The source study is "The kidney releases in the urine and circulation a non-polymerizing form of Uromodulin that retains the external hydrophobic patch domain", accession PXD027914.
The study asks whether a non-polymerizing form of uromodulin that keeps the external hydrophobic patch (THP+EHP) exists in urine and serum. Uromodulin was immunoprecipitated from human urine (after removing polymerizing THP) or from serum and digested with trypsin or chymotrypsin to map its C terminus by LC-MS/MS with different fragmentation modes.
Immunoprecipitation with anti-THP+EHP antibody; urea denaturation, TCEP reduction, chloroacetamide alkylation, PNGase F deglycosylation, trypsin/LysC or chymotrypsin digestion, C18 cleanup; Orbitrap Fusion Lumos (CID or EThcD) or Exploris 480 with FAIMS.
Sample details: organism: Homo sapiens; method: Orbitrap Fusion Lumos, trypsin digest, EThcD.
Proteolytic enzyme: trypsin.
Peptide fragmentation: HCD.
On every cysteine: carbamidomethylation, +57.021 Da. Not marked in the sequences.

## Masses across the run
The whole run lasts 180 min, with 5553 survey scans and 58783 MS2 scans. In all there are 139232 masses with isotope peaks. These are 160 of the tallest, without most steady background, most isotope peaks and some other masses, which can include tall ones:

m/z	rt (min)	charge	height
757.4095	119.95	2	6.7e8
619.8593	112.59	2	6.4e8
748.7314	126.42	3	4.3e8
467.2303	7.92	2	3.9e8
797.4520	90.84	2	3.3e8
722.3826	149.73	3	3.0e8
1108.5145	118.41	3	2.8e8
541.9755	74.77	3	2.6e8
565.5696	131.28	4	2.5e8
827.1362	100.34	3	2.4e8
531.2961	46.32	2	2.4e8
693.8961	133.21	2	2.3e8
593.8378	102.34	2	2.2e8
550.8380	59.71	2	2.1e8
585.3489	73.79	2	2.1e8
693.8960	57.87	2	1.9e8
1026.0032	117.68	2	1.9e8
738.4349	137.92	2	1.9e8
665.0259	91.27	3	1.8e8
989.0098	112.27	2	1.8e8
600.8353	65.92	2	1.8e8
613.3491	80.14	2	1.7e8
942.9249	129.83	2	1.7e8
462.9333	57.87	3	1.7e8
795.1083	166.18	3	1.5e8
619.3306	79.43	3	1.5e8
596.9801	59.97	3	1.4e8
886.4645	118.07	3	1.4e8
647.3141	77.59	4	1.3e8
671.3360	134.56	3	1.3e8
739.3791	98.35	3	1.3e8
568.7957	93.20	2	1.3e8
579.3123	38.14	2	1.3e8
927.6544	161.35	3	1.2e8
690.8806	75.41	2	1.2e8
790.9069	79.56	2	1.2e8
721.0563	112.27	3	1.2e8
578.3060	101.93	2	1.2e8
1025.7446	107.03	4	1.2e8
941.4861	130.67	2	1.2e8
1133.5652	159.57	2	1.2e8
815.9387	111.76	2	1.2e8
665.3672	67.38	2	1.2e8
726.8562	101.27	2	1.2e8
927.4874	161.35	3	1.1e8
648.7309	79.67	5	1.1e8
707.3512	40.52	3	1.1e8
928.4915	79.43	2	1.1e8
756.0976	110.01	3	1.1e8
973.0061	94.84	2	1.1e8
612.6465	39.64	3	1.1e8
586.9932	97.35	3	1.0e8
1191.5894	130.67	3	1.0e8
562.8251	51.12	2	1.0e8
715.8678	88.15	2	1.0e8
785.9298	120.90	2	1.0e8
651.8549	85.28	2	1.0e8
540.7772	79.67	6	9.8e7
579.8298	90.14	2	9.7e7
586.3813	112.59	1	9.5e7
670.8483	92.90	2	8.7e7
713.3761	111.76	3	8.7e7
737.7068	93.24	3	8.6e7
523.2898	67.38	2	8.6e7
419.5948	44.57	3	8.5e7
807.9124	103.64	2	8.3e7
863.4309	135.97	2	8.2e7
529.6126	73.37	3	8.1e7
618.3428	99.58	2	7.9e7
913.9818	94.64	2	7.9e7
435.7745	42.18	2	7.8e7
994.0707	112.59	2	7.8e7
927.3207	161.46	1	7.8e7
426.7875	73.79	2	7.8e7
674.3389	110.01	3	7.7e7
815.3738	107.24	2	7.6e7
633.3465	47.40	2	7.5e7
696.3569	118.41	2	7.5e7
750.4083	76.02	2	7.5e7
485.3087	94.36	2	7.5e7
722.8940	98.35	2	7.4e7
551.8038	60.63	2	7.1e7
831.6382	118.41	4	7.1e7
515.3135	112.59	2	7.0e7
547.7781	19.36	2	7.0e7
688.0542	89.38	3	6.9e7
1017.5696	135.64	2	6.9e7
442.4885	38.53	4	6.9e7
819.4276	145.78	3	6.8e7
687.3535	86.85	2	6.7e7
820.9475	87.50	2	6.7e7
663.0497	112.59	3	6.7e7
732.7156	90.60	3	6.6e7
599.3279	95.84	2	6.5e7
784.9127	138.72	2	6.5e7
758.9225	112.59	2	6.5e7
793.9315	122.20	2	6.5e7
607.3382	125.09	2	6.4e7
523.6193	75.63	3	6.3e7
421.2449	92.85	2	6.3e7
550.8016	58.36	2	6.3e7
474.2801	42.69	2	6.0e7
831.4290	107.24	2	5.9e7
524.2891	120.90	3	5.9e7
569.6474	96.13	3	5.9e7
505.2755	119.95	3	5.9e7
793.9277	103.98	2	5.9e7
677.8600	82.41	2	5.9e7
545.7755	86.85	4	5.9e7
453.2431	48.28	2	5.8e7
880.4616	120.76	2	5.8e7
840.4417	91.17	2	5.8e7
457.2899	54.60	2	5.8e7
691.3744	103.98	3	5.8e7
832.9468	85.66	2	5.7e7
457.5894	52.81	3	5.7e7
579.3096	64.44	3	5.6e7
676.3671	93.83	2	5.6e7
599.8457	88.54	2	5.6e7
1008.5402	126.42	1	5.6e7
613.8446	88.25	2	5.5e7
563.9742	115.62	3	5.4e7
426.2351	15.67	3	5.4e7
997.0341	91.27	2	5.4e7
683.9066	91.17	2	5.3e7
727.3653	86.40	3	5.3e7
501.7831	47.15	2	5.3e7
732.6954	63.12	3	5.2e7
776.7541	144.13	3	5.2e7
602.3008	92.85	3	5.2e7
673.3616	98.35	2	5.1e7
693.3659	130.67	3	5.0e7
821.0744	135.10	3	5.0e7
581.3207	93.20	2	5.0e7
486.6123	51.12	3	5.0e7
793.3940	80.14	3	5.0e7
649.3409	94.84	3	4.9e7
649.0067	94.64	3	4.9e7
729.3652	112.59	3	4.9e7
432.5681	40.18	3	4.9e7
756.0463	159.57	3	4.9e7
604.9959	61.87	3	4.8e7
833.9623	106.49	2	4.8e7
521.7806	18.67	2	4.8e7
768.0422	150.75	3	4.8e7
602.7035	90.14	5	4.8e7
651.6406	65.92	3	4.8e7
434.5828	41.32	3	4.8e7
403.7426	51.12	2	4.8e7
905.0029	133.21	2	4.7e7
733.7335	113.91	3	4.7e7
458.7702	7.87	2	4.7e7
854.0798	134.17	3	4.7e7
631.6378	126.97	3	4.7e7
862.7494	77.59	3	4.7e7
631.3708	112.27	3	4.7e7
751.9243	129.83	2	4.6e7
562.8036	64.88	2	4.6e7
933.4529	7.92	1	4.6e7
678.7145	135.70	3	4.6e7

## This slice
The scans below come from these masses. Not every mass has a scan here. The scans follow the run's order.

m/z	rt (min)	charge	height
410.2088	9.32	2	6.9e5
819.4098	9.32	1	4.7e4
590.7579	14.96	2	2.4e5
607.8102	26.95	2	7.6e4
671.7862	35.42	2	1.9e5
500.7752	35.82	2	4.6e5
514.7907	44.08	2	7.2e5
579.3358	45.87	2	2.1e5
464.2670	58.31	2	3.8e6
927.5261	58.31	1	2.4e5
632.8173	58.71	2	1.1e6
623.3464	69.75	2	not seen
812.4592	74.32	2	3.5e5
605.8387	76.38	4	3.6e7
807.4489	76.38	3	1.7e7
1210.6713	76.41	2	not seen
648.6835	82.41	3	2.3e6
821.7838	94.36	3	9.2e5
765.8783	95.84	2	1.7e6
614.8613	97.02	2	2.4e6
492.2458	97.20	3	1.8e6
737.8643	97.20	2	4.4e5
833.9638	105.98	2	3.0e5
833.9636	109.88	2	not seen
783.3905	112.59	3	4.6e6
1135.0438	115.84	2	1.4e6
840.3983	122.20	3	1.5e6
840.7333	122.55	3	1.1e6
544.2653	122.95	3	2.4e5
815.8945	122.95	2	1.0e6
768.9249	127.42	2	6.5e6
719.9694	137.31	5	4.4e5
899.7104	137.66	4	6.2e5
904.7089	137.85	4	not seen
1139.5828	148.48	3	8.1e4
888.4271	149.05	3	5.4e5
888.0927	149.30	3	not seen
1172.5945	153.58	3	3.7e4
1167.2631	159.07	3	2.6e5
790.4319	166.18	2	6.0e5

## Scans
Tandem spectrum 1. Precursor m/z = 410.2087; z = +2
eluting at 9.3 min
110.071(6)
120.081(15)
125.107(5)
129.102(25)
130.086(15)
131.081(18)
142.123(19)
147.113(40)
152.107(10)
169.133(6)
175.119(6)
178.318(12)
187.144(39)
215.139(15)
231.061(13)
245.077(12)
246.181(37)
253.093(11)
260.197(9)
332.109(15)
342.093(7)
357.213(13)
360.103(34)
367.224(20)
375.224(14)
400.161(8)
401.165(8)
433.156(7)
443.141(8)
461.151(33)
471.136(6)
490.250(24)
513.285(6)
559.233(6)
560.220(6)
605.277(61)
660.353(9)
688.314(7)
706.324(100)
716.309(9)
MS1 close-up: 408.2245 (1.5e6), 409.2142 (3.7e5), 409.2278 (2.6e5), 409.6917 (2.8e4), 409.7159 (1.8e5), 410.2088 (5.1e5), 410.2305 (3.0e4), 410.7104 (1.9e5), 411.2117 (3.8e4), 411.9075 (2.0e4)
Explained peaks: 147.113 is y(1) | 246.181 is y(2) | 375.224 is y(3) | 490.250 is y(4) | 605.277 is y(5) | 706.324 is y(6) | 215.139 is b(2) | 129.102 is y(1)-H2O | 130.086 is y(1)-NH3 | 357.213 is y(3)-H2O | 688.314 is y(6)-H2O | 187.144 is a(2) | 231.061 is internal DD | 245.077 is internal DE | 332.109 is internal TDD | 342.093 is internal DDE-H2O | 360.103 is internal DDE | 461.151 is internal TDDE
Call: LTDDEVK
Confidence in the match: fairly high, 90%

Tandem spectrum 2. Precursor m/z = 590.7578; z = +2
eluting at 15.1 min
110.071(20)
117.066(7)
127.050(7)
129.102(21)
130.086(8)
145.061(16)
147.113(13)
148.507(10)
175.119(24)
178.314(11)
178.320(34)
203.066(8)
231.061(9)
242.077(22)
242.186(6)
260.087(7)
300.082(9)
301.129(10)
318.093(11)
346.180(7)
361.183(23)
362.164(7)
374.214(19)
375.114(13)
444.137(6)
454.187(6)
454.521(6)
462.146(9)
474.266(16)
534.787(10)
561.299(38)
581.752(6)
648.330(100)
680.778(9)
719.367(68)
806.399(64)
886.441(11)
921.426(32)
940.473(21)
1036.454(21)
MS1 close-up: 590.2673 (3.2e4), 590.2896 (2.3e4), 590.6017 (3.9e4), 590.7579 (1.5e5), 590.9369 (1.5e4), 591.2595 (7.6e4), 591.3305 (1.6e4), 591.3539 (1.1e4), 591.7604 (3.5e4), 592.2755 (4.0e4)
Explained peaks: 175.119 is y(1) | 361.183 is y(3) | 474.266 is y(4) | 561.299 is y(5) | 648.330 is y(6) | 719.367 is y(7) | 806.399 is y(8) | 921.426 is y(9) | 1036.454 is y(10) | 145.061 is b(2) | 260.087 is b(3) | 375.114 is b(4) | 462.146 is b(5) | 127.050 is b(2)-H2O | 242.077 is b(3)-H2O | 444.137 is b(5)-H2O | 117.066 is a(2) | 581.752 is prec-H2O^2+ | 203.066 is internal SD | 231.061 is internal DD | 300.082 is internal SDD-H2O | 318.093 is internal SDD
Call: GSDDSASSIADR
Confidence in the match: high, 99%

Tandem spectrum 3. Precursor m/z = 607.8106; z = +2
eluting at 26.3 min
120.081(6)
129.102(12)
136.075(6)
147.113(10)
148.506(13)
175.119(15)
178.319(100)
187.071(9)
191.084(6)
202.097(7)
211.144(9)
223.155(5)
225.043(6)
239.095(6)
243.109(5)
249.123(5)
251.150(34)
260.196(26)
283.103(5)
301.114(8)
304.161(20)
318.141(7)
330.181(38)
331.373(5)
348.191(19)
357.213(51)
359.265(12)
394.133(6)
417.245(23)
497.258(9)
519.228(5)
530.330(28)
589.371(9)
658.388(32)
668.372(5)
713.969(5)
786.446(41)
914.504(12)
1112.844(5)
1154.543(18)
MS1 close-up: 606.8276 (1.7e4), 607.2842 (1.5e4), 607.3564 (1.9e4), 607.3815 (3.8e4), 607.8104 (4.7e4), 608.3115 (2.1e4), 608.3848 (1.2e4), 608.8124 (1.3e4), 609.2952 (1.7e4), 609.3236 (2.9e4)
Explained peaks: 175.119 is y(1) | 304.161 is y(2) | 417.245 is y(3) | 530.330 is y(4) | 658.388 is y(5) | 786.446 is y(6) | 914.504 is y(7) | 187.071 is b(2) | 301.114 is b(3) | 283.103 is b(3)-H2O
Call: ADNQQQLLER
Confidence in the match: high, 99%

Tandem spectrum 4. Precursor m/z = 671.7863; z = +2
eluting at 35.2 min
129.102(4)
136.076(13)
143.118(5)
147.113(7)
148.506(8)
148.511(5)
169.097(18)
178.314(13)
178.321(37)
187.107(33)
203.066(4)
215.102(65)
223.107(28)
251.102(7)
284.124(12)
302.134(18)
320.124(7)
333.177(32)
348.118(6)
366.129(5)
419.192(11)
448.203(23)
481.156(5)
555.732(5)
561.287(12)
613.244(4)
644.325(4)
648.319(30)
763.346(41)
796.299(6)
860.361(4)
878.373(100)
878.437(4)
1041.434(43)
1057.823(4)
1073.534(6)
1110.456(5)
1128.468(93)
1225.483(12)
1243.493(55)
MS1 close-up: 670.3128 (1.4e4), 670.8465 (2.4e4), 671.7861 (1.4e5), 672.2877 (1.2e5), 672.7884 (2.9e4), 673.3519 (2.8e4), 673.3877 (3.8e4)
Explained peaks: 147.113 is y(1) | 333.177 is y(3) | 448.203 is y(4) | 561.287 is y(5) | 648.319 is y(6) | 763.346 is y(7) | 878.373 is y(8) | 1041.434 is y(9) | 1128.468 is y(10) | 1243.493 is y(11) | 215.102 is b(2) | 302.134 is b(3) | 129.102 is y(1)-H2O | 860.361 is y(8)-H2O | 1110.456 is y(10)-H2O | 555.732 is y(10)-H2O^2+ | 1225.483 is y(11)-H2O | 613.244 is y(11)-H2O^2+ | 284.124 is b(3)-H2O | 187.107 is a(2) | 203.066 is internal DS | 223.107 is internal SY-CO | 251.102 is internal SY | 348.118 is internal DSY-H2O | 366.129 is internal DSY | 481.156 is internal DSYD | 136.076 is Y immonium
Call: VDSYDDSLDGEK
Confidence in the match: high, 99%

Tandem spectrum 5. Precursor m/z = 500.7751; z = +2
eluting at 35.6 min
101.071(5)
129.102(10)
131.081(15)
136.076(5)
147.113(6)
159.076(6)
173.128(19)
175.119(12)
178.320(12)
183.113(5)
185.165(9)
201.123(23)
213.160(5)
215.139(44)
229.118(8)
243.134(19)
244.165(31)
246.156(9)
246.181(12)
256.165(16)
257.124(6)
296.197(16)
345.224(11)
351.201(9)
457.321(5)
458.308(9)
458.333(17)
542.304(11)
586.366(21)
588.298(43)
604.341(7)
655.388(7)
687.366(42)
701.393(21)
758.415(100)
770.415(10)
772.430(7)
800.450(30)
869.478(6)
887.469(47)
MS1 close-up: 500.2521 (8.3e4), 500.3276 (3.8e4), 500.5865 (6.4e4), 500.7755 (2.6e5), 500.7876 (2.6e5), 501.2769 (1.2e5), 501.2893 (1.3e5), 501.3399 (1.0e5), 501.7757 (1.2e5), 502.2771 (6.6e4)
Explained peaks: 175.119 is y(1) | 246.156 is y(2) | 345.224 is y(3) | 458.308 is y(4) | 586.366 is y(5) | 701.393 is y(6) | 351.201 is y(6)^2+ | 758.415 is y(7) | 243.134 is b(2) | 215.139 is a(2) | 185.165 is internal LV-CO | 213.160 is internal LV | 101.071 is Q immonium
Call: LEGDQLVAR
Confidence in the match: high, 99%
Probable second peptide in the scan: SAGYNHVDLPAAQR [z=3] - 159.076 is b(2) | 542.304 is y(5) | 655.388 is y(6) | 770.415 is y(7) | 869.478 is y(8)

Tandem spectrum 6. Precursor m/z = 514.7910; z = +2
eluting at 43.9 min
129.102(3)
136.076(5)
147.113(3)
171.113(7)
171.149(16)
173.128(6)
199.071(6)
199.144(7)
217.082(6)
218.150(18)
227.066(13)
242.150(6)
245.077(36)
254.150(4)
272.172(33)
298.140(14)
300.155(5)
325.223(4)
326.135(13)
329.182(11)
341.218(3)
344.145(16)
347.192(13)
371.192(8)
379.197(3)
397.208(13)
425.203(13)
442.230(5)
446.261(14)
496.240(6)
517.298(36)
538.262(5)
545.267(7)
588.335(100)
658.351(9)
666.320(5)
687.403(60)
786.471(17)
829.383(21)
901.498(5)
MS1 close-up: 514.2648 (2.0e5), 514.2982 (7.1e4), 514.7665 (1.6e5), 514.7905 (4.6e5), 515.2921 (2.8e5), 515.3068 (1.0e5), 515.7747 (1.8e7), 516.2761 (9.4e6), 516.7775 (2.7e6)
Explained peaks: 272.172 is y(2) | 545.267 is y(5) | 658.351 is y(6) | 171.113 is b(2) | 254.150 is b(3)-H2O
Call: LGTVISADPR
Confidence in the match: low, 45%
Alternatives: LGTVLSADPR (low, 45%)
Probable second peptide in the scan: EDVVAAVEAK [z=2] - 147.113 is y(1) | 218.150 is y(2) | 245.077 is b(2) | 344.145 is b(3) | 347.192 is y(3) | 446.261 is y(4) | 517.298 is y(5) | 588.335 is y(6) | 687.403 is y(7) | 786.471 is y(8) | 901.498 is y(9)

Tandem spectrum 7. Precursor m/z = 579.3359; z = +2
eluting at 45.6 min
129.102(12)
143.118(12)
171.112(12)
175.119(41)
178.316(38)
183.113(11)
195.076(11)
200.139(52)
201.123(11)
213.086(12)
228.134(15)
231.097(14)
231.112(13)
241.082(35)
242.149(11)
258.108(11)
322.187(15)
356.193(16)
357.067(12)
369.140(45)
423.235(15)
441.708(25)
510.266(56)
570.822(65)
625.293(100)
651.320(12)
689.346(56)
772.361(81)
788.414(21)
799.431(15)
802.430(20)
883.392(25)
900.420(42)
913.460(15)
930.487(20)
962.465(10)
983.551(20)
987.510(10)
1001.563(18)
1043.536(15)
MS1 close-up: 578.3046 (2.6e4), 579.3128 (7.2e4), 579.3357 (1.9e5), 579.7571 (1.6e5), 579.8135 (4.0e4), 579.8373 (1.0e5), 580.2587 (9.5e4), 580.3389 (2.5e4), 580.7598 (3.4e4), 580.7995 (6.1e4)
Explained peaks: 175.119 is y(1) | 1001.563 is y(9) | 799.431 is b(7) | 983.551 is b(9) | 510.266 is b(4)-H2O | 570.822 is prec-NH3^2+
Call: REELGTLLAR
Confidence in the match: fairly high, 90%

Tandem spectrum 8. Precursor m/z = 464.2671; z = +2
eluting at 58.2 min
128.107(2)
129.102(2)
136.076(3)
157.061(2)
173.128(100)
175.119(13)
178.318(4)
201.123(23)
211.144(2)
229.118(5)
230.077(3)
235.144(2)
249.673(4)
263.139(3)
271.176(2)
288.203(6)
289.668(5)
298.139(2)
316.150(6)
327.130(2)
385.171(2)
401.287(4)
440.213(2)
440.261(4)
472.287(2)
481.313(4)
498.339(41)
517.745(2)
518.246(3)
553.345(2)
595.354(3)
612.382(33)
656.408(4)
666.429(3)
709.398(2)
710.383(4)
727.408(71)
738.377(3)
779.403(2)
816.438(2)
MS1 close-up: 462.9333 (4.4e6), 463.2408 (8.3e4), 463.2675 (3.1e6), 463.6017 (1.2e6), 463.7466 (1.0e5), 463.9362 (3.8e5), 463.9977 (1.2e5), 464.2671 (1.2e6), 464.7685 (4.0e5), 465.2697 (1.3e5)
Explained peaks: 175.119 is y(1) | 288.203 is y(2) | 401.287 is y(3) | 498.339 is y(4) | 249.673 is y(4)^2+ | 612.382 is y(5) | 727.408 is y(6) | 201.123 is b(2) | 316.150 is b(3) | 271.176 is y(2)-NH3 | 481.313 is y(4)-NH3 | 595.354 is y(5)-NH3 | 709.398 is y(6)-H2O | 710.383 is y(6)-NH3 | 298.139 is b(3)-H2O | 173.128 is a(2) | 211.144 is internal PL | 229.118 is internal LD | 230.077 is internal DN | 327.130 is internal DNP | 440.213 is internal LDNP
Call: SLDNPLLR
Confidence in the match: high, 99%

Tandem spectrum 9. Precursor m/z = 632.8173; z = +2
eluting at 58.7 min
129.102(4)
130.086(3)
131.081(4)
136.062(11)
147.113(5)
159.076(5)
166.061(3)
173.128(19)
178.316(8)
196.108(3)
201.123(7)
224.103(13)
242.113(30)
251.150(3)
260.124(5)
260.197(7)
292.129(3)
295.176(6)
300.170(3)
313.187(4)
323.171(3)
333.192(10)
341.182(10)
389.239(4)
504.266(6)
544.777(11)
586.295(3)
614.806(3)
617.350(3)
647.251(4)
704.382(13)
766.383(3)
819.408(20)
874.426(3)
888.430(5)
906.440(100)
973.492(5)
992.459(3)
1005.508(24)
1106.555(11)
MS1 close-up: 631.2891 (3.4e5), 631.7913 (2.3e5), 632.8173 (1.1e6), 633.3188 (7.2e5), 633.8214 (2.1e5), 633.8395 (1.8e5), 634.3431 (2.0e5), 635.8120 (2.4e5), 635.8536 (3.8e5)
Explained peaks: 147.113 is y(1) | 260.197 is y(2) | 389.239 is y(3) | 504.266 is y(4) | 617.350 is y(5) | 704.382 is y(6) | 819.408 is y(7) | 906.440 is y(8) | 1005.508 is y(9) | 1106.555 is y(10) | 159.076 is b(2) | 260.124 is b(3) | 129.102 is y(1)-H2O | 130.086 is y(1)-NH3 | 888.430 is y(8)-H2O | 544.777 is y(10)-H2O^2+ | 242.113 is b(3)-H2O | 341.182 is b(4)-H2O | 131.081 is a(2) | 173.128 is internal TV-CO | 201.123 is internal TV
Call: GTTVSDSLDELK
Confidence in the match: high, 99%

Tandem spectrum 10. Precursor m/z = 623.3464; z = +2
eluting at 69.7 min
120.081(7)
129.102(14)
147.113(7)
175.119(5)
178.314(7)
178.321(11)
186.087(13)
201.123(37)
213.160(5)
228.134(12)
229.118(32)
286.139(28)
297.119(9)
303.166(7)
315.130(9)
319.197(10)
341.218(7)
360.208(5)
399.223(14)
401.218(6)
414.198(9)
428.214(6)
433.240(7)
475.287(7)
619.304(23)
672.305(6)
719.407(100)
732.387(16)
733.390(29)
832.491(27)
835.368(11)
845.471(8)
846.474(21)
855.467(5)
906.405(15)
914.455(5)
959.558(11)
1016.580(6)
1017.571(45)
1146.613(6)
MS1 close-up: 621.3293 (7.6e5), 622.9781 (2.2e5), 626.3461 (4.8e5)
Explained peaks: 147.113 is y(1) | 319.197 is y(3) | 475.287 is y(5) | 719.407 is y(7) | 360.208 is y(7)^2+ | 832.491 is y(8) | 1017.571 is y(10) | 1146.613 is y(11) | 229.118 is b(2) | 286.139 is b(3) | 414.198 is b(4) | 129.102 is y(1)-H2O | 303.166 is y(6)-NH3^2+ | 201.123 is a(2) | 186.087 is internal GQ | 297.119 is internal EGQ-H2O | 315.130 is internal EGQ | 401.218 is internal PFGV | 428.214 is internal EGQL | 120.081 is F immonium
Call: VEGQLPFGVTAK
Confidence in the match: high, 99%

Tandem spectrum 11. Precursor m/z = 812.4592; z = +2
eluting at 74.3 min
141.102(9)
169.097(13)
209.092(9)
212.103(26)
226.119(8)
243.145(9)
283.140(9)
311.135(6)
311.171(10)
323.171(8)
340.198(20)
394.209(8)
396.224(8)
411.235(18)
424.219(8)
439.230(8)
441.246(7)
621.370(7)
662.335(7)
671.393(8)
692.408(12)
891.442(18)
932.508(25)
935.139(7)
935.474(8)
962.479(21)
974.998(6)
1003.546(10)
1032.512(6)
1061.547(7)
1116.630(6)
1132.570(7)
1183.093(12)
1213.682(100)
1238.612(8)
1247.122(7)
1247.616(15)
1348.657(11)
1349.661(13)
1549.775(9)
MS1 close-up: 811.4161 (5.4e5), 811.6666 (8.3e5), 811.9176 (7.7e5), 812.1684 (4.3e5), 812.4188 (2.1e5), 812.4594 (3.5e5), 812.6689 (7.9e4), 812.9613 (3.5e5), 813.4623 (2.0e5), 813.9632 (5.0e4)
Explained peaks: 932.508 is y(8) | 1003.546 is y(9) | 1116.630 is y(10) | 1213.682 is y(11) | 671.393 is y(12)^2+ | 169.097 is b(2) | 283.140 is b(3) | 411.235 is b(4) | 621.370 is b(6) | 692.408 is b(7) | 394.209 is b(4)-NH3 | 141.102 is a(2) | 212.103 is internal PN | 243.145 is internal NK | 340.198 is internal PNK
Call: APNKPLAPLEAEFVK
Confidence in the match: medium, 75%
Alternatives: APNKPLAPLDAEFIK (very low, 15%)
Probable second peptide in the scan: VGLGNPNVQTTVDGDKVTVTGEVATQEEKEK [z=4] - 441.246 is b(5) | 662.335 is y(5) | 891.442 is y(7) | 962.479 is y(8) | 1061.547 is y(9) | 1247.616 is y(11) | 1348.657 is y(12)

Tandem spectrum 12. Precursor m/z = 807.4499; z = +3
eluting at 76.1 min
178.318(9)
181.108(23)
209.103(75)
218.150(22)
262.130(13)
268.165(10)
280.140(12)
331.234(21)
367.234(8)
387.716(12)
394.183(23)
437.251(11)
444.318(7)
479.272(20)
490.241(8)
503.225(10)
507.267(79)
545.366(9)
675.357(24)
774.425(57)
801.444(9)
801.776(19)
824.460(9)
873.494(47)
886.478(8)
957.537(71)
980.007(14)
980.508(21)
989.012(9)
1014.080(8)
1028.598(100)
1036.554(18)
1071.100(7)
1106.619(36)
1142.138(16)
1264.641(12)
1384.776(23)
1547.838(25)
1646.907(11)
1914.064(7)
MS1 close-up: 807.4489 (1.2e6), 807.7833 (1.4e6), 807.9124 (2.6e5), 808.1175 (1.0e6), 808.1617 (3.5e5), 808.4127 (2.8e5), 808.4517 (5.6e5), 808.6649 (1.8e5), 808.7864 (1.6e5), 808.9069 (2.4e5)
Explained peaks: 218.150 is y(2) | 331.234 is y(3) | 444.318 is y(4) | 545.366 is y(5) | 1028.598 is y(10) | 1384.776 is y(14) | 1547.838 is y(15) | 1646.907 is y(16) | 1914.064 is y(19) | 957.537 is y(19)^2+ | 1014.080 is y(20)^2+ | 1071.100 is y(21)^2+ | 1106.619 is y(22)^2+ | 1142.138 is y(23)^2+ | 209.103 is b(2) | 280.140 is b(3) | 394.183 is b(4) | 507.267 is b(5) | 675.357 is b(7) | 774.425 is b(8) | 387.716 is b(8)^2+ | 873.494 is b(9) | 437.251 is b(9)^2+ | 1036.554 is b(10) | 1264.641 is b(13) | 989.012 is b(20)^2+ | 262.130 is b(3)-H2O | 490.241 is b(5)-NH3 | 980.007 is b(20)-H2O^2+ | 980.508 is b(20)-NH3^2+ | 181.108 is a(2) | 479.272 is a(5) | 801.444 is prec-H2O^3+ | 801.776 is prec-NH3^3+ | 268.165 is internal PAV | 367.234 is internal PAVV
Call: HAANIPAVVYGGNKPAESVTILAK
Confidence in the match: high, 99%

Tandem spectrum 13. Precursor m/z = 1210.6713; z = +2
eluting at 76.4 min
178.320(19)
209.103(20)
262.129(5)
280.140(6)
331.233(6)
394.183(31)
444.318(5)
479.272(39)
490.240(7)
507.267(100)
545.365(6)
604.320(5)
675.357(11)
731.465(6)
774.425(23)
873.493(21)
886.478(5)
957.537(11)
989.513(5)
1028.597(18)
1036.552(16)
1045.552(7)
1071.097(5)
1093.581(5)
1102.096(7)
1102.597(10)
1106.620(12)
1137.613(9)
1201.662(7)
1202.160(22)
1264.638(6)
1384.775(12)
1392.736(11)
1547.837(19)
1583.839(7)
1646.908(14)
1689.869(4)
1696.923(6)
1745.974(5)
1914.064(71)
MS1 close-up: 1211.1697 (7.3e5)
The same neutral mass as scan 12, at another charge and at about the same time. Shared peaks include scan 12's y(10), y(14), y(15), y(16), y(19), y(19)^2+, y(21)^2+ and y(22)^2+.
Explained peaks: 331.233 is y(3) | 444.318 is y(4) | 545.365 is y(5) | 731.465 is y(7) | 1028.597 is y(10) | 1384.775 is y(14) | 1547.837 is y(15) | 1646.908 is y(16) | 1745.974 is y(17) | 1914.064 is y(19) | 957.537 is y(19)^2+ | 1071.097 is y(21)^2+ | 1106.620 is y(22)^2+ | 209.103 is b(2) | 280.140 is b(3) | 394.183 is b(4) | 507.267 is b(5) | 604.320 is b(6) | 675.357 is b(7) | 774.425 is b(8) | 873.493 is b(9) | 1036.552 is b(10) | 1093.581 is b(11) | 1264.638 is b(13) | 1392.736 is b(14) | 1689.869 is b(17) | 1045.552 is b(21)^2+ | 1102.096 is b(22)^2+ | 1137.613 is b(23)^2+ | 262.129 is b(3)-H2O | 490.240 is b(5)-NH3 | 479.272 is a(5) | 1201.662 is prec-H2O^2+ | 1202.160 is prec-NH3^2+ | 1102.597 is b(22)^2+ 13C
Call: HAANIPAVVYGGNKPAESVTILAK
Confidence in the match: high, 99%

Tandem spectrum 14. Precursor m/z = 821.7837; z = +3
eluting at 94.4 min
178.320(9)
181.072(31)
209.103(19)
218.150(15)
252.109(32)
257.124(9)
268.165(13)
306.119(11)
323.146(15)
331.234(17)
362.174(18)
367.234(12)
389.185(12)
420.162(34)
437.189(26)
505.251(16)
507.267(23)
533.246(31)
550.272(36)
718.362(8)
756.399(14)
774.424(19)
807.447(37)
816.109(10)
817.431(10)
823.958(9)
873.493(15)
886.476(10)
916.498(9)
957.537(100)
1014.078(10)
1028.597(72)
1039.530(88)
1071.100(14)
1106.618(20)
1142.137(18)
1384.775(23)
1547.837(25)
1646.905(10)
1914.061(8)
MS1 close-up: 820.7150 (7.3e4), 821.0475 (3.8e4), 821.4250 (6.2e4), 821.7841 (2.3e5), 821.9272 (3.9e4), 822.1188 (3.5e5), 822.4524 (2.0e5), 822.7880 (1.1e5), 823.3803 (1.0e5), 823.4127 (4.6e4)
Compared with scan 13, the neutral mass is about 43.00 Da heavier. Recurring here: scan 13's y(10), y(14), y(15), y(16), y(19), y(19)^2+, y(21)^2+ and y(22)^2+. Moved by the same mass: that scan's b(2) to 252.109, b(3) to 323.146, b(4) to 437.189, b(5) to 550.272, b(7) to 718.362.
Explained peaks: 218.150 is y(2) | 331.234 is y(3) | 1028.597 is y(10) | 1384.775 is y(14) | 1547.837 is y(15) | 774.424 is y(15)^2+ | 1646.905 is y(16) | 823.958 is y(16)^2+ | 873.493 is y(17)^2+ | 1914.061 is y(19) | 957.537 is y(19)^2+ | 1014.078 is y(20)^2+ | 1071.100 is y(21)^2+ | 1106.618 is y(22)^2+ | 1142.137 is y(23)^2+ | 181.072 is b(1) | 252.109 is b(2) | 323.146 is b(3) | 437.189 is b(4) | 550.272 is b(5) | 718.362 is b(7) | 817.431 is b(8) | 916.498 is b(9) | 420.162 is b(4)-NH3 | 533.246 is b(5)-NH3 | 816.109 is prec-NH3^3+ | 257.124 is internal AAN | 268.165 is internal PAV | 367.234 is internal PAVV
Call: (carb)-HAANIPAVVYGGNKPAESVTILAK
Confidence in the match: fairly high, 85%

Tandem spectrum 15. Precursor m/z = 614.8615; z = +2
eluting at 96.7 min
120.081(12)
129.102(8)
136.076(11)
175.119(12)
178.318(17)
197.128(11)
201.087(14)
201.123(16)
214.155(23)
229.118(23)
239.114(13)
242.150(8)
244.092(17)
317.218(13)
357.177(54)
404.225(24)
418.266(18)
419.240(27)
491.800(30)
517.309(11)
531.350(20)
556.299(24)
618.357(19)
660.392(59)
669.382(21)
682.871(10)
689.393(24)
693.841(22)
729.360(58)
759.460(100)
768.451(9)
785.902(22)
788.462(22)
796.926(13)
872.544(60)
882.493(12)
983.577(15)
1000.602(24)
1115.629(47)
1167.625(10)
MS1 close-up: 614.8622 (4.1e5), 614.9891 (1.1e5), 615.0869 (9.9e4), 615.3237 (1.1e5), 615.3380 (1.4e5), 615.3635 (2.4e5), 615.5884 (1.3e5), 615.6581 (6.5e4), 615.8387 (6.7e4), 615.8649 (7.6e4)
Explained peaks: 317.218 is y(3) | 418.266 is y(4) | 531.350 is y(5) | 660.392 is y(6) | 759.460 is y(7) | 872.544 is y(8) | 1000.602 is y(9) | 1115.629 is y(10) | 229.118 is b(2) | 357.177 is b(3) | 129.102 is y(1)-H2O | 983.577 is y(9)-NH3 | 491.800 is y(9)-H2O^2+ | 201.123 is a(2) | 214.155 is internal QL-CO | 242.150 is internal QL | 244.092 is internal DQ
Call: IDQLVELTGIK
Confidence in the match: medium, 70%
Alternatives: IDQLVELTGLK (very low, 30%)
Probable second peptide in the scan: THGSALFTRGETQALVVATLGTAR [z=4] - 175.119 is y(1) | 239.114 is b(2) | 404.225 is y(4) | 517.309 is y(5) | 618.357 is y(6) | 689.393 is y(7) | 788.462 is y(8)

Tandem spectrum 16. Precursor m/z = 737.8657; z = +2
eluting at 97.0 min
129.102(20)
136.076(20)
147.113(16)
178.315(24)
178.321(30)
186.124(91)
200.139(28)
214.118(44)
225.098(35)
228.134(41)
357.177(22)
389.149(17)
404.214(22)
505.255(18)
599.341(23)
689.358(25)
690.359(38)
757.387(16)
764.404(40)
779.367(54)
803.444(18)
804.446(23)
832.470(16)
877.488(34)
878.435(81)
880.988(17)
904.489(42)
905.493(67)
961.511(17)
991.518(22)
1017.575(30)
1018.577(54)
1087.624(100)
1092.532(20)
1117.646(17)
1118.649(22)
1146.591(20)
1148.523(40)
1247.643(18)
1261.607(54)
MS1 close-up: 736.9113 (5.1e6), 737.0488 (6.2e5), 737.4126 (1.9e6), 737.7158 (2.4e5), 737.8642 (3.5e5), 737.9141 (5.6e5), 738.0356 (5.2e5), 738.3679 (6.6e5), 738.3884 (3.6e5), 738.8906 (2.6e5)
Explained peaks: 147.113 is y(1) | 757.387 is y(6) | 1148.523 is y(9) | 1261.607 is y(10) | 214.118 is b(2) | 129.102 is y(1)-H2O | 186.124 is a(2) | 136.076 is Y immonium
Call: NVLDEFYGDFKK
Confidence in the match: fairly high, 90%

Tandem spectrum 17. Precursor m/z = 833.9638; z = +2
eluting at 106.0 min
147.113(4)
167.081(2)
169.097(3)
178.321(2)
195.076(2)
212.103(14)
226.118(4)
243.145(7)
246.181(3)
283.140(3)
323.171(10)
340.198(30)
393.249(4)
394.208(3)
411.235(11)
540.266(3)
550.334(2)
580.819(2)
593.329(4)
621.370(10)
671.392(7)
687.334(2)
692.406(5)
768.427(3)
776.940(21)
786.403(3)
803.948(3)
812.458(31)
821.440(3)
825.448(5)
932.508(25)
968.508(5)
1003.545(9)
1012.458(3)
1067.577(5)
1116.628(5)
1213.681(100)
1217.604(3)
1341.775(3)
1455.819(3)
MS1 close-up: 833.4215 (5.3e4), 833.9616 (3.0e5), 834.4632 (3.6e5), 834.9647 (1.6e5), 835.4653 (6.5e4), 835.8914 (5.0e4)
Explained peaks: 147.113 is y(1) | 246.181 is y(2) | 393.249 is y(3) | 593.329 is y(5) | 932.508 is y(8) | 1003.545 is y(9) | 1116.628 is y(10) | 1213.681 is y(11) | 1341.775 is y(12) | 671.392 is y(12)^2+ | 1455.819 is y(13) | 776.940 is y(14)^2+ | 212.103 is b(2) | 768.427 is y(14)-NH3^2+ | 825.448 is prec-NH3^2+ | 169.097 is internal AP | 243.145 is internal NK | 340.198 is internal PNK | 540.266 is internal PLEAE | 550.334 is internal PNKPL | 621.370 is internal PNKPLA | 687.334 is internal PLEAEF
Call: (carb)-APNKPLAPLEAEFVK
Confidence in the match: fairly high, 85%

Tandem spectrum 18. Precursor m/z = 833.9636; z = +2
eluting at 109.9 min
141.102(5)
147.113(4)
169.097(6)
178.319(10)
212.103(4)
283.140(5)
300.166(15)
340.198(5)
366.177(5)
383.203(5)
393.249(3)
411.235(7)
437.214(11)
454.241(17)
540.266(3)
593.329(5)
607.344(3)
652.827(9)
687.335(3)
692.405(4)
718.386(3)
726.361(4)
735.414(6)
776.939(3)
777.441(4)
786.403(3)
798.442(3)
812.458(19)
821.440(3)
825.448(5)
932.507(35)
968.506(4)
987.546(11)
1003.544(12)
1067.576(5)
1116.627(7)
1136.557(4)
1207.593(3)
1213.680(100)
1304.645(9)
Same precursor as scan 17, but 4 min later. A modification may sit on another residue here, which would move the fragments between the two sites. Recurring here: scan 17's y(1), y(3), y(5), y(8), y(9), y(10) and y(11).
Explained peaks: 147.113 is y(1) | 393.249 is y(3) | 593.329 is y(5) | 932.507 is y(8) | 1003.544 is y(9) | 1116.627 is y(10) | 1213.680 is y(11) | 607.344 is y(11)^2+ | 798.442 is y(14)^2+ | 169.097 is b(2) | 283.140 is b(3) | 454.241 is b(4) | 735.414 is b(7) | 437.214 is b(4)-NH3 | 718.386 is b(7)-NH3 | 141.102 is a(2) | 825.448 is prec-NH3^2+ | 212.103 is internal PN | 383.203 is internal PNK(carb) | 540.266 is internal PLEAE | 687.335 is internal PLEAEF
Call: APNK(carb)PLAPLEAEFVK
Confidence in the match: medium, 65%
Alternatives: (carb)-APNKPLAPLEAEFVK (very low, 20%)

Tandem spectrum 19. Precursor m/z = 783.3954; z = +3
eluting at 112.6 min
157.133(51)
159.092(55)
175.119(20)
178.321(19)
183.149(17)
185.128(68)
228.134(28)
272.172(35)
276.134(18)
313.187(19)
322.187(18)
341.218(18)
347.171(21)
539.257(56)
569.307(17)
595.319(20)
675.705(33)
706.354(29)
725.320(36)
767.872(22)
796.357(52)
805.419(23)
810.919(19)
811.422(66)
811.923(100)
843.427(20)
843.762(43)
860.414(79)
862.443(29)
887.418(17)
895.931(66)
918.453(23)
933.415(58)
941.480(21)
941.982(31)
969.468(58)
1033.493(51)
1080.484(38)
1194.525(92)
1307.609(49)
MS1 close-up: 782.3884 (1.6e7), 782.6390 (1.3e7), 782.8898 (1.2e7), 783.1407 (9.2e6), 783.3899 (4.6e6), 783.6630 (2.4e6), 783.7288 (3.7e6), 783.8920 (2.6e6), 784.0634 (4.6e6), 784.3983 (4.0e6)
Explained peaks: none
Call: unidentified
Part of the spectrum fits: ALVGAFAGQNLINFHAADGSGYR [z=3] - 175.119 is y(1) | 185.128 is b(2) | 341.218 is b(4) | 539.257 is y(5) | 725.320 is y(7) | 796.357 is y(8) | 933.415 is y(9) | 1080.484 is y(10) | 1194.525 is y(11) | 1307.609 is y(12)

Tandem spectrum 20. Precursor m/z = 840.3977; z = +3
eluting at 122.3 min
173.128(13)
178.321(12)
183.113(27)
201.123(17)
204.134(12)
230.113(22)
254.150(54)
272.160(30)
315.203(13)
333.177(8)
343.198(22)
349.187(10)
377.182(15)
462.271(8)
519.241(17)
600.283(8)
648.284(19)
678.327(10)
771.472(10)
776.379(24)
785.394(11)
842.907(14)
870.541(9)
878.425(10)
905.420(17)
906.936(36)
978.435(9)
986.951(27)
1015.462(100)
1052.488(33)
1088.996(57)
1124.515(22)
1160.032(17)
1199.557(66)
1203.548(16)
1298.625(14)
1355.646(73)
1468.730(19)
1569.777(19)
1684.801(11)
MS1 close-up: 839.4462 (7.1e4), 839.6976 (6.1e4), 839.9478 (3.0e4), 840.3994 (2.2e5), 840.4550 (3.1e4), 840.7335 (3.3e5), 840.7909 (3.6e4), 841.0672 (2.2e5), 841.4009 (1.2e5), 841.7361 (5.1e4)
Explained peaks: 204.134 is y(2) | 333.177 is y(3) | 519.241 is y(5) | 648.284 is y(6) | 776.379 is y(7) | 905.420 is y(8) | 1052.488 is y(9) | 1199.557 is y(10) | 600.283 is y(10)^2+ | 1298.625 is y(11) | 1355.646 is y(12) | 678.327 is y(12)^2+ | 1468.730 is y(13) | 1569.777 is y(14) | 785.394 is y(14)^2+ | 1684.801 is y(15) | 842.907 is y(15)^2+ | 878.425 is y(16)^2+ | 906.936 is y(17)^2+ | 986.951 is y(18)^2+ | 1015.462 is y(19)^2+ | 1088.996 is y(20)^2+ | 1124.515 is y(21)^2+ | 1160.032 is y(22)^2+ | 1203.548 is y(23)^2+ | 201.123 is b(2) | 272.160 is b(3) | 343.198 is b(4) | 978.435 is y(18)-NH3^2+ | 183.113 is b(2)-H2O | 254.150 is b(3)-H2O | 173.128 is a(2) | 315.203 is a(4) | 230.113 is internal SAA | 377.182 is internal SAAF
Call: ISAAFGCGADTLGVFFEKEGEEGK
Confidence in the match: high, 99%

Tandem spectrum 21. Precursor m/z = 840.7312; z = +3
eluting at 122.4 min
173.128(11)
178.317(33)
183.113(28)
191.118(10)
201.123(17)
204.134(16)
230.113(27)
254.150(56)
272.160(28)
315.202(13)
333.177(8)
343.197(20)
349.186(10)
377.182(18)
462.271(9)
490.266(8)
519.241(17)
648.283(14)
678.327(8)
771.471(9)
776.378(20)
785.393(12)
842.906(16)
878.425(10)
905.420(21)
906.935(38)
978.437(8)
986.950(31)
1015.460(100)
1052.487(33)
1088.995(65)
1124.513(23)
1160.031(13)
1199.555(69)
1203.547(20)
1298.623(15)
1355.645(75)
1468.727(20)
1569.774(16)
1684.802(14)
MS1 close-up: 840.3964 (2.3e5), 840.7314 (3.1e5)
Explained peaks: 204.134 is y(2) | 333.177 is y(3) | 519.241 is y(5) | 648.283 is y(6) | 776.378 is y(7) | 905.420 is y(8) | 1052.487 is y(9) | 1199.555 is y(10) | 1298.623 is y(11) | 1355.645 is y(12) | 678.327 is y(12)^2+ | 1468.727 is y(13) | 1569.774 is y(14) | 785.393 is y(14)^2+ | 1684.802 is y(15) | 842.906 is y(15)^2+ | 878.425 is y(16)^2+ | 906.935 is y(17)^2+ | 986.950 is y(18)^2+ | 1015.460 is y(19)^2+ | 1088.995 is y(20)^2+ | 1124.513 is y(21)^2+ | 1160.031 is y(22)^2+ | 1203.547 is y(23)^2+ | 201.123 is b(2) | 272.160 is b(3) | 343.197 is b(4) | 490.266 is b(5) | 978.437 is y(18)-NH3^2+ | 183.113 is b(2)-H2O | 254.150 is b(3)-H2O | 173.128 is a(2) | 315.202 is a(4) | 462.271 is a(5) | 230.113 is internal SAA | 377.182 is internal SAAF
Call: ISAAFGCGADTLGVFFEKEGEEGK isolated at M+1
Confidence in the match: high, 99%

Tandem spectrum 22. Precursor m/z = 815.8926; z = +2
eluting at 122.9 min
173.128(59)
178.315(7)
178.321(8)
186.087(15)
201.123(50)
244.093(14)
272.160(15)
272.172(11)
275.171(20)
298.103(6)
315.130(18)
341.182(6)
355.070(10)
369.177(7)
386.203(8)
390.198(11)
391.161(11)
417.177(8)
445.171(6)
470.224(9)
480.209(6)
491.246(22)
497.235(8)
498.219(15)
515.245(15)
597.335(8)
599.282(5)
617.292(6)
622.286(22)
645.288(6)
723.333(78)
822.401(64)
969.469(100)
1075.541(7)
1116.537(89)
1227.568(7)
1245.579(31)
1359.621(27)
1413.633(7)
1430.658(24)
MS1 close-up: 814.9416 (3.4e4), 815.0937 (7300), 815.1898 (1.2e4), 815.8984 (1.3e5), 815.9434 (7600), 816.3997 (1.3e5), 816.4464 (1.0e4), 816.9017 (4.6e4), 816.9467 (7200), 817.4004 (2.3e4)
Explained peaks: 275.171 is y(3) | 390.198 is y(4) | 491.246 is y(5) | 622.286 is y(6) | 723.333 is y(7) | 822.401 is y(8) | 969.469 is y(9) | 1116.537 is y(10) | 1245.579 is y(11) | 1359.621 is y(12) | 1430.658 is y(13) | 201.123 is b(2) | 272.160 is b(3) | 386.203 is b(4) | 515.245 is b(5) | 1413.633 is b(13) | 1227.568 is y(11)-H2O | 369.177 is b(4)-NH3 | 497.235 is b(5)-H2O | 498.219 is b(5)-NH3 | 645.288 is b(6)-NH3 | 173.128 is a(2) | 186.087 is internal AN | 244.093 is internal NE | 315.130 is internal ANE | 391.161 is internal NEF
Call: SLANEFFVTMTDGAK
Confidence in the match: high, 99%

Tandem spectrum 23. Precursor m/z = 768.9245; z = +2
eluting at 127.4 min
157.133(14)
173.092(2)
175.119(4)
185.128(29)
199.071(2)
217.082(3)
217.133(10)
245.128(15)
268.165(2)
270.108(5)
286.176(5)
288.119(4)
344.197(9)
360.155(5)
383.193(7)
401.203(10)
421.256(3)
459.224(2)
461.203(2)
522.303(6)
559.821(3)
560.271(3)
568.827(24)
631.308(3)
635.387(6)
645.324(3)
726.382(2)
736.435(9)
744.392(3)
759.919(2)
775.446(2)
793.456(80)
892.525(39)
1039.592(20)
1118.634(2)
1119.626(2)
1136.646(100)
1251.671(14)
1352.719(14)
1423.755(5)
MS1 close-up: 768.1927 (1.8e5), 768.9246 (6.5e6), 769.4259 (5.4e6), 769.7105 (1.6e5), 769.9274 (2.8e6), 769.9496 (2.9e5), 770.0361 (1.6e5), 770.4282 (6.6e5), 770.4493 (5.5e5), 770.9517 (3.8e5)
Explained peaks: 175.119 is y(1) | 421.256 is y(3) | 522.303 is y(4) | 635.387 is y(5) | 736.435 is y(6) | 793.456 is y(7) | 892.525 is y(8) | 1039.592 is y(9) | 1136.646 is y(10) | 568.827 is y(10)^2+ | 1251.671 is y(11) | 1352.719 is y(12) | 1423.755 is y(13) | 185.128 is b(2) | 286.176 is b(3) | 401.203 is b(4) | 645.324 is b(6) | 744.392 is b(7) | 775.446 is y(7)-H2O | 1118.634 is y(10)-H2O | 1119.626 is y(10)-NH3 | 559.821 is y(10)-H2O^2+ | 268.165 is b(3)-H2O | 383.193 is b(4)-H2O | 726.382 is b(7)-H2O | 157.133 is a(2) | 759.919 is prec-H2O^2+ | 173.092 is internal AT | 199.071 is internal TD-H2O | 217.082 is internal TD | 217.133 is internal PF-CO | 245.128 is internal PF | 270.108 is internal ATD-H2O | 288.119 is internal ATD | 344.197 is internal PFV | 360.155 is internal DPF | 459.224 is internal DPFV | 461.203 is internal TDPF
Call: IATDPFVGTLTFVR
Confidence in the match: high, 99%

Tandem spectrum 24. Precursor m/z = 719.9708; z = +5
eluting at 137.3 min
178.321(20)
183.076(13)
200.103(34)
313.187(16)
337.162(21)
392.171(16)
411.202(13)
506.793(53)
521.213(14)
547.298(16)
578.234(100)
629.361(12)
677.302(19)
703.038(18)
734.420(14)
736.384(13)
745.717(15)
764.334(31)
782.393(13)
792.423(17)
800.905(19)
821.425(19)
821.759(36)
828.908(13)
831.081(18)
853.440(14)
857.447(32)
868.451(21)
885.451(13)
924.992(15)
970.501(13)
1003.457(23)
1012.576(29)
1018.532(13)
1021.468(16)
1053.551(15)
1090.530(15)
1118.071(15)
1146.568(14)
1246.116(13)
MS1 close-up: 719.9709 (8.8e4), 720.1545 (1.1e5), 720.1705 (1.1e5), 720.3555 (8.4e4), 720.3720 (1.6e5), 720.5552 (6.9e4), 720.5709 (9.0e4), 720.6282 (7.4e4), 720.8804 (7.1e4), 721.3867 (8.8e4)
Explained peaks: 1012.576 is y(9) | 506.793 is y(9)^2+ | 868.451 is y(16)^2+ | 924.992 is y(17)^2+ | 1053.551 is y(19)^2+ | 1118.071 is y(20)^2+ | 745.717 is y(20)^3+ | 821.425 is y(22)^3+ | 337.162 is b(3) | 547.298 is b(5) | 1021.468 is b(10) | 1003.457 is b(10)-H2O | 821.759 is y(22)^3+ 13C
Call: AHQPINTDGSINLEAWLDHAVSVDPALDREALK
Confidence in the match: fairly high, 90%

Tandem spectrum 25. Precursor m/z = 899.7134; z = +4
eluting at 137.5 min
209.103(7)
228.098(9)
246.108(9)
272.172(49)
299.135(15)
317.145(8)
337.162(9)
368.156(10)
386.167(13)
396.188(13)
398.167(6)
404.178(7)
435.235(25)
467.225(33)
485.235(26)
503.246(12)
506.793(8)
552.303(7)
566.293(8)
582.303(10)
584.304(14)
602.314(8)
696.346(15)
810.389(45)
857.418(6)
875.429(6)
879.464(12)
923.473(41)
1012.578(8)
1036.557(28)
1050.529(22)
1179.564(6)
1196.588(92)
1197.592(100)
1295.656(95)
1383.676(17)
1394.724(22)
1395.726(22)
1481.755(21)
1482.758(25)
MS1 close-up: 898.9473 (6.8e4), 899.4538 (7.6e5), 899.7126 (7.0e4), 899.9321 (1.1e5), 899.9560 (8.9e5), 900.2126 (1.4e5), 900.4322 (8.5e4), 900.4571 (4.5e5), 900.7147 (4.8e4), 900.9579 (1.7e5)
Same neutral mass as scan 24, in a different charge state and at about the same time. Recurring here: that scan's b(3), y(9) and y(9)^2+.
Explained peaks: 1012.578 is y(9) | 506.793 is y(9)^2+ | 209.103 is b(2) | 337.162 is b(3) | 1395.726 is y(13)-NH3
Call: AHQPINTDGSINLEAWLDHAVSVDPALDREALK
Confidence in the match: low, 60%
Probable second peptide in the scan: SEAGAWFGNPMVYLEK [z=2] - 552.303 is y(4) | 879.464 is y(7) | 1050.529 is y(9) | 1197.592 is y(10) | 1383.676 is y(11)

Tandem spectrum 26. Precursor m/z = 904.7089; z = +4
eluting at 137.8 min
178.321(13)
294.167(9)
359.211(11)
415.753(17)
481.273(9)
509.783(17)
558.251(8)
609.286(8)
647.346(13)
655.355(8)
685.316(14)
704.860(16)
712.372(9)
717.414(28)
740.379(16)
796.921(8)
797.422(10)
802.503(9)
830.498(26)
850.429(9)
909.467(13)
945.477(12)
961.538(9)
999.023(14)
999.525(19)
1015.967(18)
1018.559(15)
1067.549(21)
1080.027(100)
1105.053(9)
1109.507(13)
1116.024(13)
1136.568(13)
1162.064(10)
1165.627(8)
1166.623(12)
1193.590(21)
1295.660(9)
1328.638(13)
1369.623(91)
Explained peaks: 609.286 is y(5) | 850.429 is y(8) | 1109.507 is y(11) | 1369.623 is y(13) | 685.316 is y(13)^2+ | 1162.064 is y(21)^2+ | 294.167 is b(2) | 717.414 is b(7) | 359.211 is b(7)^2+ | 830.498 is b(8) | 415.753 is b(8)^2+ | 961.538 is b(9) | 481.273 is b(9)^2+ | 1018.559 is b(10) | 509.783 is b(10)^2+ | 1165.627 is b(11) | 647.346 is b(12)^2+ | 704.860 is b(13)^2+ | 740.379 is b(14)^2+ | 796.921 is b(15)^2+ | 999.023 is b(18)^2+ | 1067.549 is b(19)^2+ | 802.503 is a(8) | 797.422 is b(15)^2+ 13C | 999.525 is b(18)^2+ 13C
Call: HRPVGLGIMGFQDALYLQHIPYGSDAAVEFADK
Confidence in the match: high, 99%

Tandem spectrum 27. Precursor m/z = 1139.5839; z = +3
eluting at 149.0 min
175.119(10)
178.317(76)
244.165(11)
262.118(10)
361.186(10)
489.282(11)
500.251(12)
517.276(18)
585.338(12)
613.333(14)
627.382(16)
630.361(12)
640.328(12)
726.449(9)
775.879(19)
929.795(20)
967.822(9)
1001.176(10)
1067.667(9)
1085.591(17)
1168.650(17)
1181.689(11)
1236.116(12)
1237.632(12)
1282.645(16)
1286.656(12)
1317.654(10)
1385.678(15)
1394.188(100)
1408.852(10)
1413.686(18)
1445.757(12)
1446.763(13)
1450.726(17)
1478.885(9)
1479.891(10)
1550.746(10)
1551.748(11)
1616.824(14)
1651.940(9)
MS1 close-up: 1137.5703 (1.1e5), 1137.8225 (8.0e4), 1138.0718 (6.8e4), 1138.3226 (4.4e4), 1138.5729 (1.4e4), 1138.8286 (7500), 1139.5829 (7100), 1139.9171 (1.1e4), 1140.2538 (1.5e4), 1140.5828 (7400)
Explained peaks: 640.328 is y(6) | 1282.645 is y(12) | 1413.686 is y(13) | 1550.746 is y(14) | 775.879 is y(14)^2+ | 1394.188 is y(27)^2+ | 1450.726 is y(28)^2+ | 517.276 is b(5) | 630.361 is b(6) | 1385.678 is y(27)-NH3^2+ | 500.251 is b(5)-NH3 | 613.333 is b(6)-NH3 | 489.282 is a(5) | 262.118 is internal FN | 361.186 is internal VFN | 1551.748 is y(14) 13C
Call: GVFNVLPGYGHTVGNALAVHMDVDTLVFTGSTK
Confidence in the match: low, 60%

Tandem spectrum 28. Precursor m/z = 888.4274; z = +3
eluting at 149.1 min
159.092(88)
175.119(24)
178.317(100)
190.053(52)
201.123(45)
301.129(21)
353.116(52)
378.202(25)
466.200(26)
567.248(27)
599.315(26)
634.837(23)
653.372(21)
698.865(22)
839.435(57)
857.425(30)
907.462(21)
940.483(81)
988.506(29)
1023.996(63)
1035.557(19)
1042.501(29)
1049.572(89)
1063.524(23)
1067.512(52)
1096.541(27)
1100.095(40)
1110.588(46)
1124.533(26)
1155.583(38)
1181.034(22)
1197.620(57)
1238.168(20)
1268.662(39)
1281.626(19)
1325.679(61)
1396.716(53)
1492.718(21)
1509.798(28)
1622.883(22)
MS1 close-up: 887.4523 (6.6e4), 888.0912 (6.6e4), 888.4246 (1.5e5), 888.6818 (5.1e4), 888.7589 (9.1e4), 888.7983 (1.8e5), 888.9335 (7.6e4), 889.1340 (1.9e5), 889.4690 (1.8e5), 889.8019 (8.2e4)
Explained peaks: 1096.541 is y(9) | 1492.718 is y(13) | 1023.996 is y(19)^2+ | 1067.512 is y(20)^2+ | 1124.533 is y(21)^2+ | 201.123 is a(2) | 159.092 is W immonium
Call: DIWNSPSDALASTAHYLQSSGWQK isolated at M+1
Confidence in the match: low, 60%

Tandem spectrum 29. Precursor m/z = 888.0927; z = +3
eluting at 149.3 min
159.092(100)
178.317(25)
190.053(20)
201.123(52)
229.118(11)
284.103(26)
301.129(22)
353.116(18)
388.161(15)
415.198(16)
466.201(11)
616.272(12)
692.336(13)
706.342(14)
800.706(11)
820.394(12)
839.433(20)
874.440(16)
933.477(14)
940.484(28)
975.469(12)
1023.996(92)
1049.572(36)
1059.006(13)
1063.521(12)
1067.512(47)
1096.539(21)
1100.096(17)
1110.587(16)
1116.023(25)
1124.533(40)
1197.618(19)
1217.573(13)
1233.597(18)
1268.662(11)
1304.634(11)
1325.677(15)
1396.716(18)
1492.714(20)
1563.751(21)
Explained peaks: 692.336 is y(6) | 820.394 is y(7) | 933.477 is y(8) | 1096.539 is y(9) | 1233.597 is y(10) | 1304.634 is y(11) | 1492.714 is y(13) | 1563.751 is y(14) | 874.440 is y(16)^2+ | 975.469 is y(18)^2+ | 1023.996 is y(19)^2+ | 1067.512 is y(20)^2+ | 1124.533 is y(21)^2+ | 1217.573 is y(22)^2+ | 229.118 is b(2) | 415.198 is b(3) | 616.272 is b(5) | 1059.006 is y(20)-NH3^2+ | 1116.023 is y(21)-NH3^2+ | 201.123 is a(2) | 301.129 is internal WN | 388.161 is internal WNS | 159.092 is W immonium
Call: DIWNSPSDALASTAHYLQSSGWQK
Confidence in the match: high, 99%

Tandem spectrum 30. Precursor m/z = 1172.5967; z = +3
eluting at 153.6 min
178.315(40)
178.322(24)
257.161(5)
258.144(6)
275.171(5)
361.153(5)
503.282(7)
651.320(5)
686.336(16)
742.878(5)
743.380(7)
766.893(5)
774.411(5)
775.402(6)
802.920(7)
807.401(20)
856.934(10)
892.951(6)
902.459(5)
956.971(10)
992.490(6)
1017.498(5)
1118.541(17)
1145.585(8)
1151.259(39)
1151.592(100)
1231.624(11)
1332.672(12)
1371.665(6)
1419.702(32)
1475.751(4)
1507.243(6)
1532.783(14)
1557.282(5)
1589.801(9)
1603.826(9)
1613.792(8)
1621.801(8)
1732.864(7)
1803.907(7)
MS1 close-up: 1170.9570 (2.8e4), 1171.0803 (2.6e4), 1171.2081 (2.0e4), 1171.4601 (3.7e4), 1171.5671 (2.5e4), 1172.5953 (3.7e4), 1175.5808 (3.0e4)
Explained peaks: 275.171 is y(2) | 503.282 is y(4) | 774.411 is y(6) | 1017.498 is y(8) | 1118.541 is y(9) | 1231.624 is y(10) | 1332.672 is y(11) | 1419.702 is y(12) | 1532.783 is y(13) | 766.893 is y(13)^2+ | 1603.826 is y(14) | 1732.864 is y(15) | 1803.907 is y(16) | 902.459 is y(16)^2+ | 361.153 is b(4) | 1371.665 is b(13) | 686.336 is b(13)^2+ | 742.878 is b(14)^2+ | 1613.792 is b(15) | 807.401 is b(15)^2+ | 856.934 is b(16)^2+ | 956.971 is b(18)^2+ | 992.490 is b(19)^2+ | 1507.243 is b(28)^2+ | 257.161 is y(2)-H2O | 258.144 is y(2)-NH3 | 1151.259 is prec-CH4SO^3+ | 743.380 is b(14)^2+ 13C | 1151.592 is prec-CH4SO^3+ 13C
Call: AM(ox)AAIQANREDLALEVAEAISTLTNERDVEQK
Confidence in the match: high, 99%

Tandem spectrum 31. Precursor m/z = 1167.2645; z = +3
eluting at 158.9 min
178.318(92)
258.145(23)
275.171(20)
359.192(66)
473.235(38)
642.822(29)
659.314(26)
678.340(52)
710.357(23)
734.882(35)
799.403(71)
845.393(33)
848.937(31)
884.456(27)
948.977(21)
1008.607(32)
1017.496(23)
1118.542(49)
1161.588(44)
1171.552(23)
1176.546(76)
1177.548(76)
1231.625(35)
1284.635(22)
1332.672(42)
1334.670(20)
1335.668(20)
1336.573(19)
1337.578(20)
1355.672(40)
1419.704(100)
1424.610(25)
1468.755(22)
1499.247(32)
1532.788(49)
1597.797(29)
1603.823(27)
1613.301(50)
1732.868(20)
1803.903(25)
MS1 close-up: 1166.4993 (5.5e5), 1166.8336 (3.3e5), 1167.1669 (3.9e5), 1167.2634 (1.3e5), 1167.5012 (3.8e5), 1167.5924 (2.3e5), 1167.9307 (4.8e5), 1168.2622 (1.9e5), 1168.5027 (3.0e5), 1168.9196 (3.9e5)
Against scan 30, this peptide measures about 16.00 Da lighter. Recurring here: that scan's y(9), y(10), y(11), y(12), y(13), y(14), y(15) and y(16). Moved by the same mass, divided by the ion's charge: scan 30's b(13) to 1355.672, b(13)^2+ to 678.340, b(14)^2+ to 734.882, b(15) to 1597.797, b(15)^2+ to 799.403.
Explained peaks: 275.171 is y(2) | 1017.496 is y(8) | 1118.542 is y(9) | 1231.625 is y(10) | 1332.672 is y(11) | 1419.704 is y(12) | 710.357 is y(12)^2+ | 1532.788 is y(13) | 1603.823 is y(14) | 1732.868 is y(15) | 1803.903 is y(16) | 1171.552 is b(11) | 1284.635 is b(12) | 642.822 is b(12)^2+ | 1355.672 is b(13) | 678.340 is b(13)^2+ | 1468.755 is b(14) | 734.882 is b(14)^2+ | 1597.797 is b(15) | 799.403 is b(15)^2+ | 848.937 is b(16)^2+ | 884.456 is b(17)^2+ | 948.977 is b(18)^2+ | 1499.247 is b(28)^2+ | 1613.301 is b(30)^2+ | 258.145 is y(2)-NH3 | 1161.588 is prec-NH3^3+
Call: AMAAIQANREDLALEVAEAISTLTNERDVEQK
Confidence in the match: high, 99%
Probable second peptide in the scan: EKLDGLYECILCACCSTSCPSFWWNPDK [z=3] - 359.192 is y(3) | 473.235 is y(4) | 659.314 is y(5) | 845.393 is y(6) | 1176.546 is y(9) | 1334.670 is b(11) | 1336.573 is y(10)

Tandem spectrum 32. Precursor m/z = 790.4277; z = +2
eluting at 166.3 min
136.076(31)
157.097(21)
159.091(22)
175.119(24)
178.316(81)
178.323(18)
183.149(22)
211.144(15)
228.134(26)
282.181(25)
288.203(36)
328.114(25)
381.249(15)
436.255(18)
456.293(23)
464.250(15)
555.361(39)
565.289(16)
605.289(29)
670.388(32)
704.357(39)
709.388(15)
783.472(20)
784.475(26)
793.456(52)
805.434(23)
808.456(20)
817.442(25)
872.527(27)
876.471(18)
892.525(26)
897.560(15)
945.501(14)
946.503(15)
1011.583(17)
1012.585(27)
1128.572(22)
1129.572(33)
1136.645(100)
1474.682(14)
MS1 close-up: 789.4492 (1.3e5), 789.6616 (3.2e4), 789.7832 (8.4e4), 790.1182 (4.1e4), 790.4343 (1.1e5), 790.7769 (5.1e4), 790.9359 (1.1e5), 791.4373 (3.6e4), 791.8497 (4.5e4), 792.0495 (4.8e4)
Explained peaks: 175.119 is y(1) | 793.456 is y(7) | 892.525 is y(8) | 1136.645 is y(10) | 157.097 is b(1) | 228.134 is b(2)
Call: (carb)-IATDPFVGTLTFVR
Confidence in the match: low, 40%

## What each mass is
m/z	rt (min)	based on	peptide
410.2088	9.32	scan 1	LTDDEVK
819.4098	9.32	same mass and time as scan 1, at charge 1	LTDDEVK
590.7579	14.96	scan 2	GSDDSASSIADR
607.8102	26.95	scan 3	ADNQQQLLER
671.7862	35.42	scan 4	VDSYDDSLDGEK
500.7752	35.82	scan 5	LEGDQLVAR
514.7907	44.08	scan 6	LGTVISADPR (I or L uncertain)
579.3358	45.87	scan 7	REELGTLLAR
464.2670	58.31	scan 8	SLDNPLLR
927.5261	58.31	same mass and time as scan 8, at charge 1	SLDNPLLR
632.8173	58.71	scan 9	GTTVSDSLDELK
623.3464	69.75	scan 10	VEGQLPFGVTAK
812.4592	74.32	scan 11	APNKPLAPLEAEFVK (uncertain)
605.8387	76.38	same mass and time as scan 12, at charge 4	HAANIPAVVYGGNKPAESVTILAK
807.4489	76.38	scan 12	HAANIPAVVYGGNKPAESVTILAK
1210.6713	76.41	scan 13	HAANIPAVVYGGNKPAESVTILAK
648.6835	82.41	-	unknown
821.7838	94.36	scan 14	(carb)-HAANIPAVVYGGNKPAESVTILAK
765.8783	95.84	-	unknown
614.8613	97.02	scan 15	IDQLVELTGIK (I or L uncertain)
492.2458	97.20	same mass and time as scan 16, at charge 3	NVLDEFYGDFKK
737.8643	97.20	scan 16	NVLDEFYGDFKK
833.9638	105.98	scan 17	(carb)-APNKPLAPLEAEFVK
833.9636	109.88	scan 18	APNK(carb)PLAPLEAEFVK (site uncertain)
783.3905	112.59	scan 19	unknown
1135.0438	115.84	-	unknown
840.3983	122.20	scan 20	ISAAFGCGADTLGVFFEKEGEEGK
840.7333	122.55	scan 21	ISAAFGCGADTLGVFFEKEGEEGK isolated at M+1
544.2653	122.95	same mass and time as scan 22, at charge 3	SLANEFFVTMTDGAK
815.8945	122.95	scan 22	SLANEFFVTMTDGAK
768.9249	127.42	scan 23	IATDPFVGTLTFVR
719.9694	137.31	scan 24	AHQPINTDGSINLEAWLDHAVSVDPALDREALK
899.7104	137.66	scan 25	AHQPINTDGSINLEAWLDHAVSVDPALDREALK (uncertain)
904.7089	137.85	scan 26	HRPVGLGIMGFQDALYLQHIPYGSDAAVEFADK
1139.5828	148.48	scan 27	GVFNVLPGYGHTVGNALAVHMDVDTLVFTGSTK (uncertain)
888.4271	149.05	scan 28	DIWNSPSDALASTAHYLQSSGWQK isolated at M+1 (uncertain)
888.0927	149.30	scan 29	DIWNSPSDALASTAHYLQSSGWQK
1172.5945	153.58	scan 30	AM(ox)AAIQANREDLALEVAEAISTLTNERDVEQK
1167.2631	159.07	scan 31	AMAAIQANREDLALEVAEAISTLTNERDVEQK
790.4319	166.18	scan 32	(carb)-IATDPFVGTLTFVR (only a guess)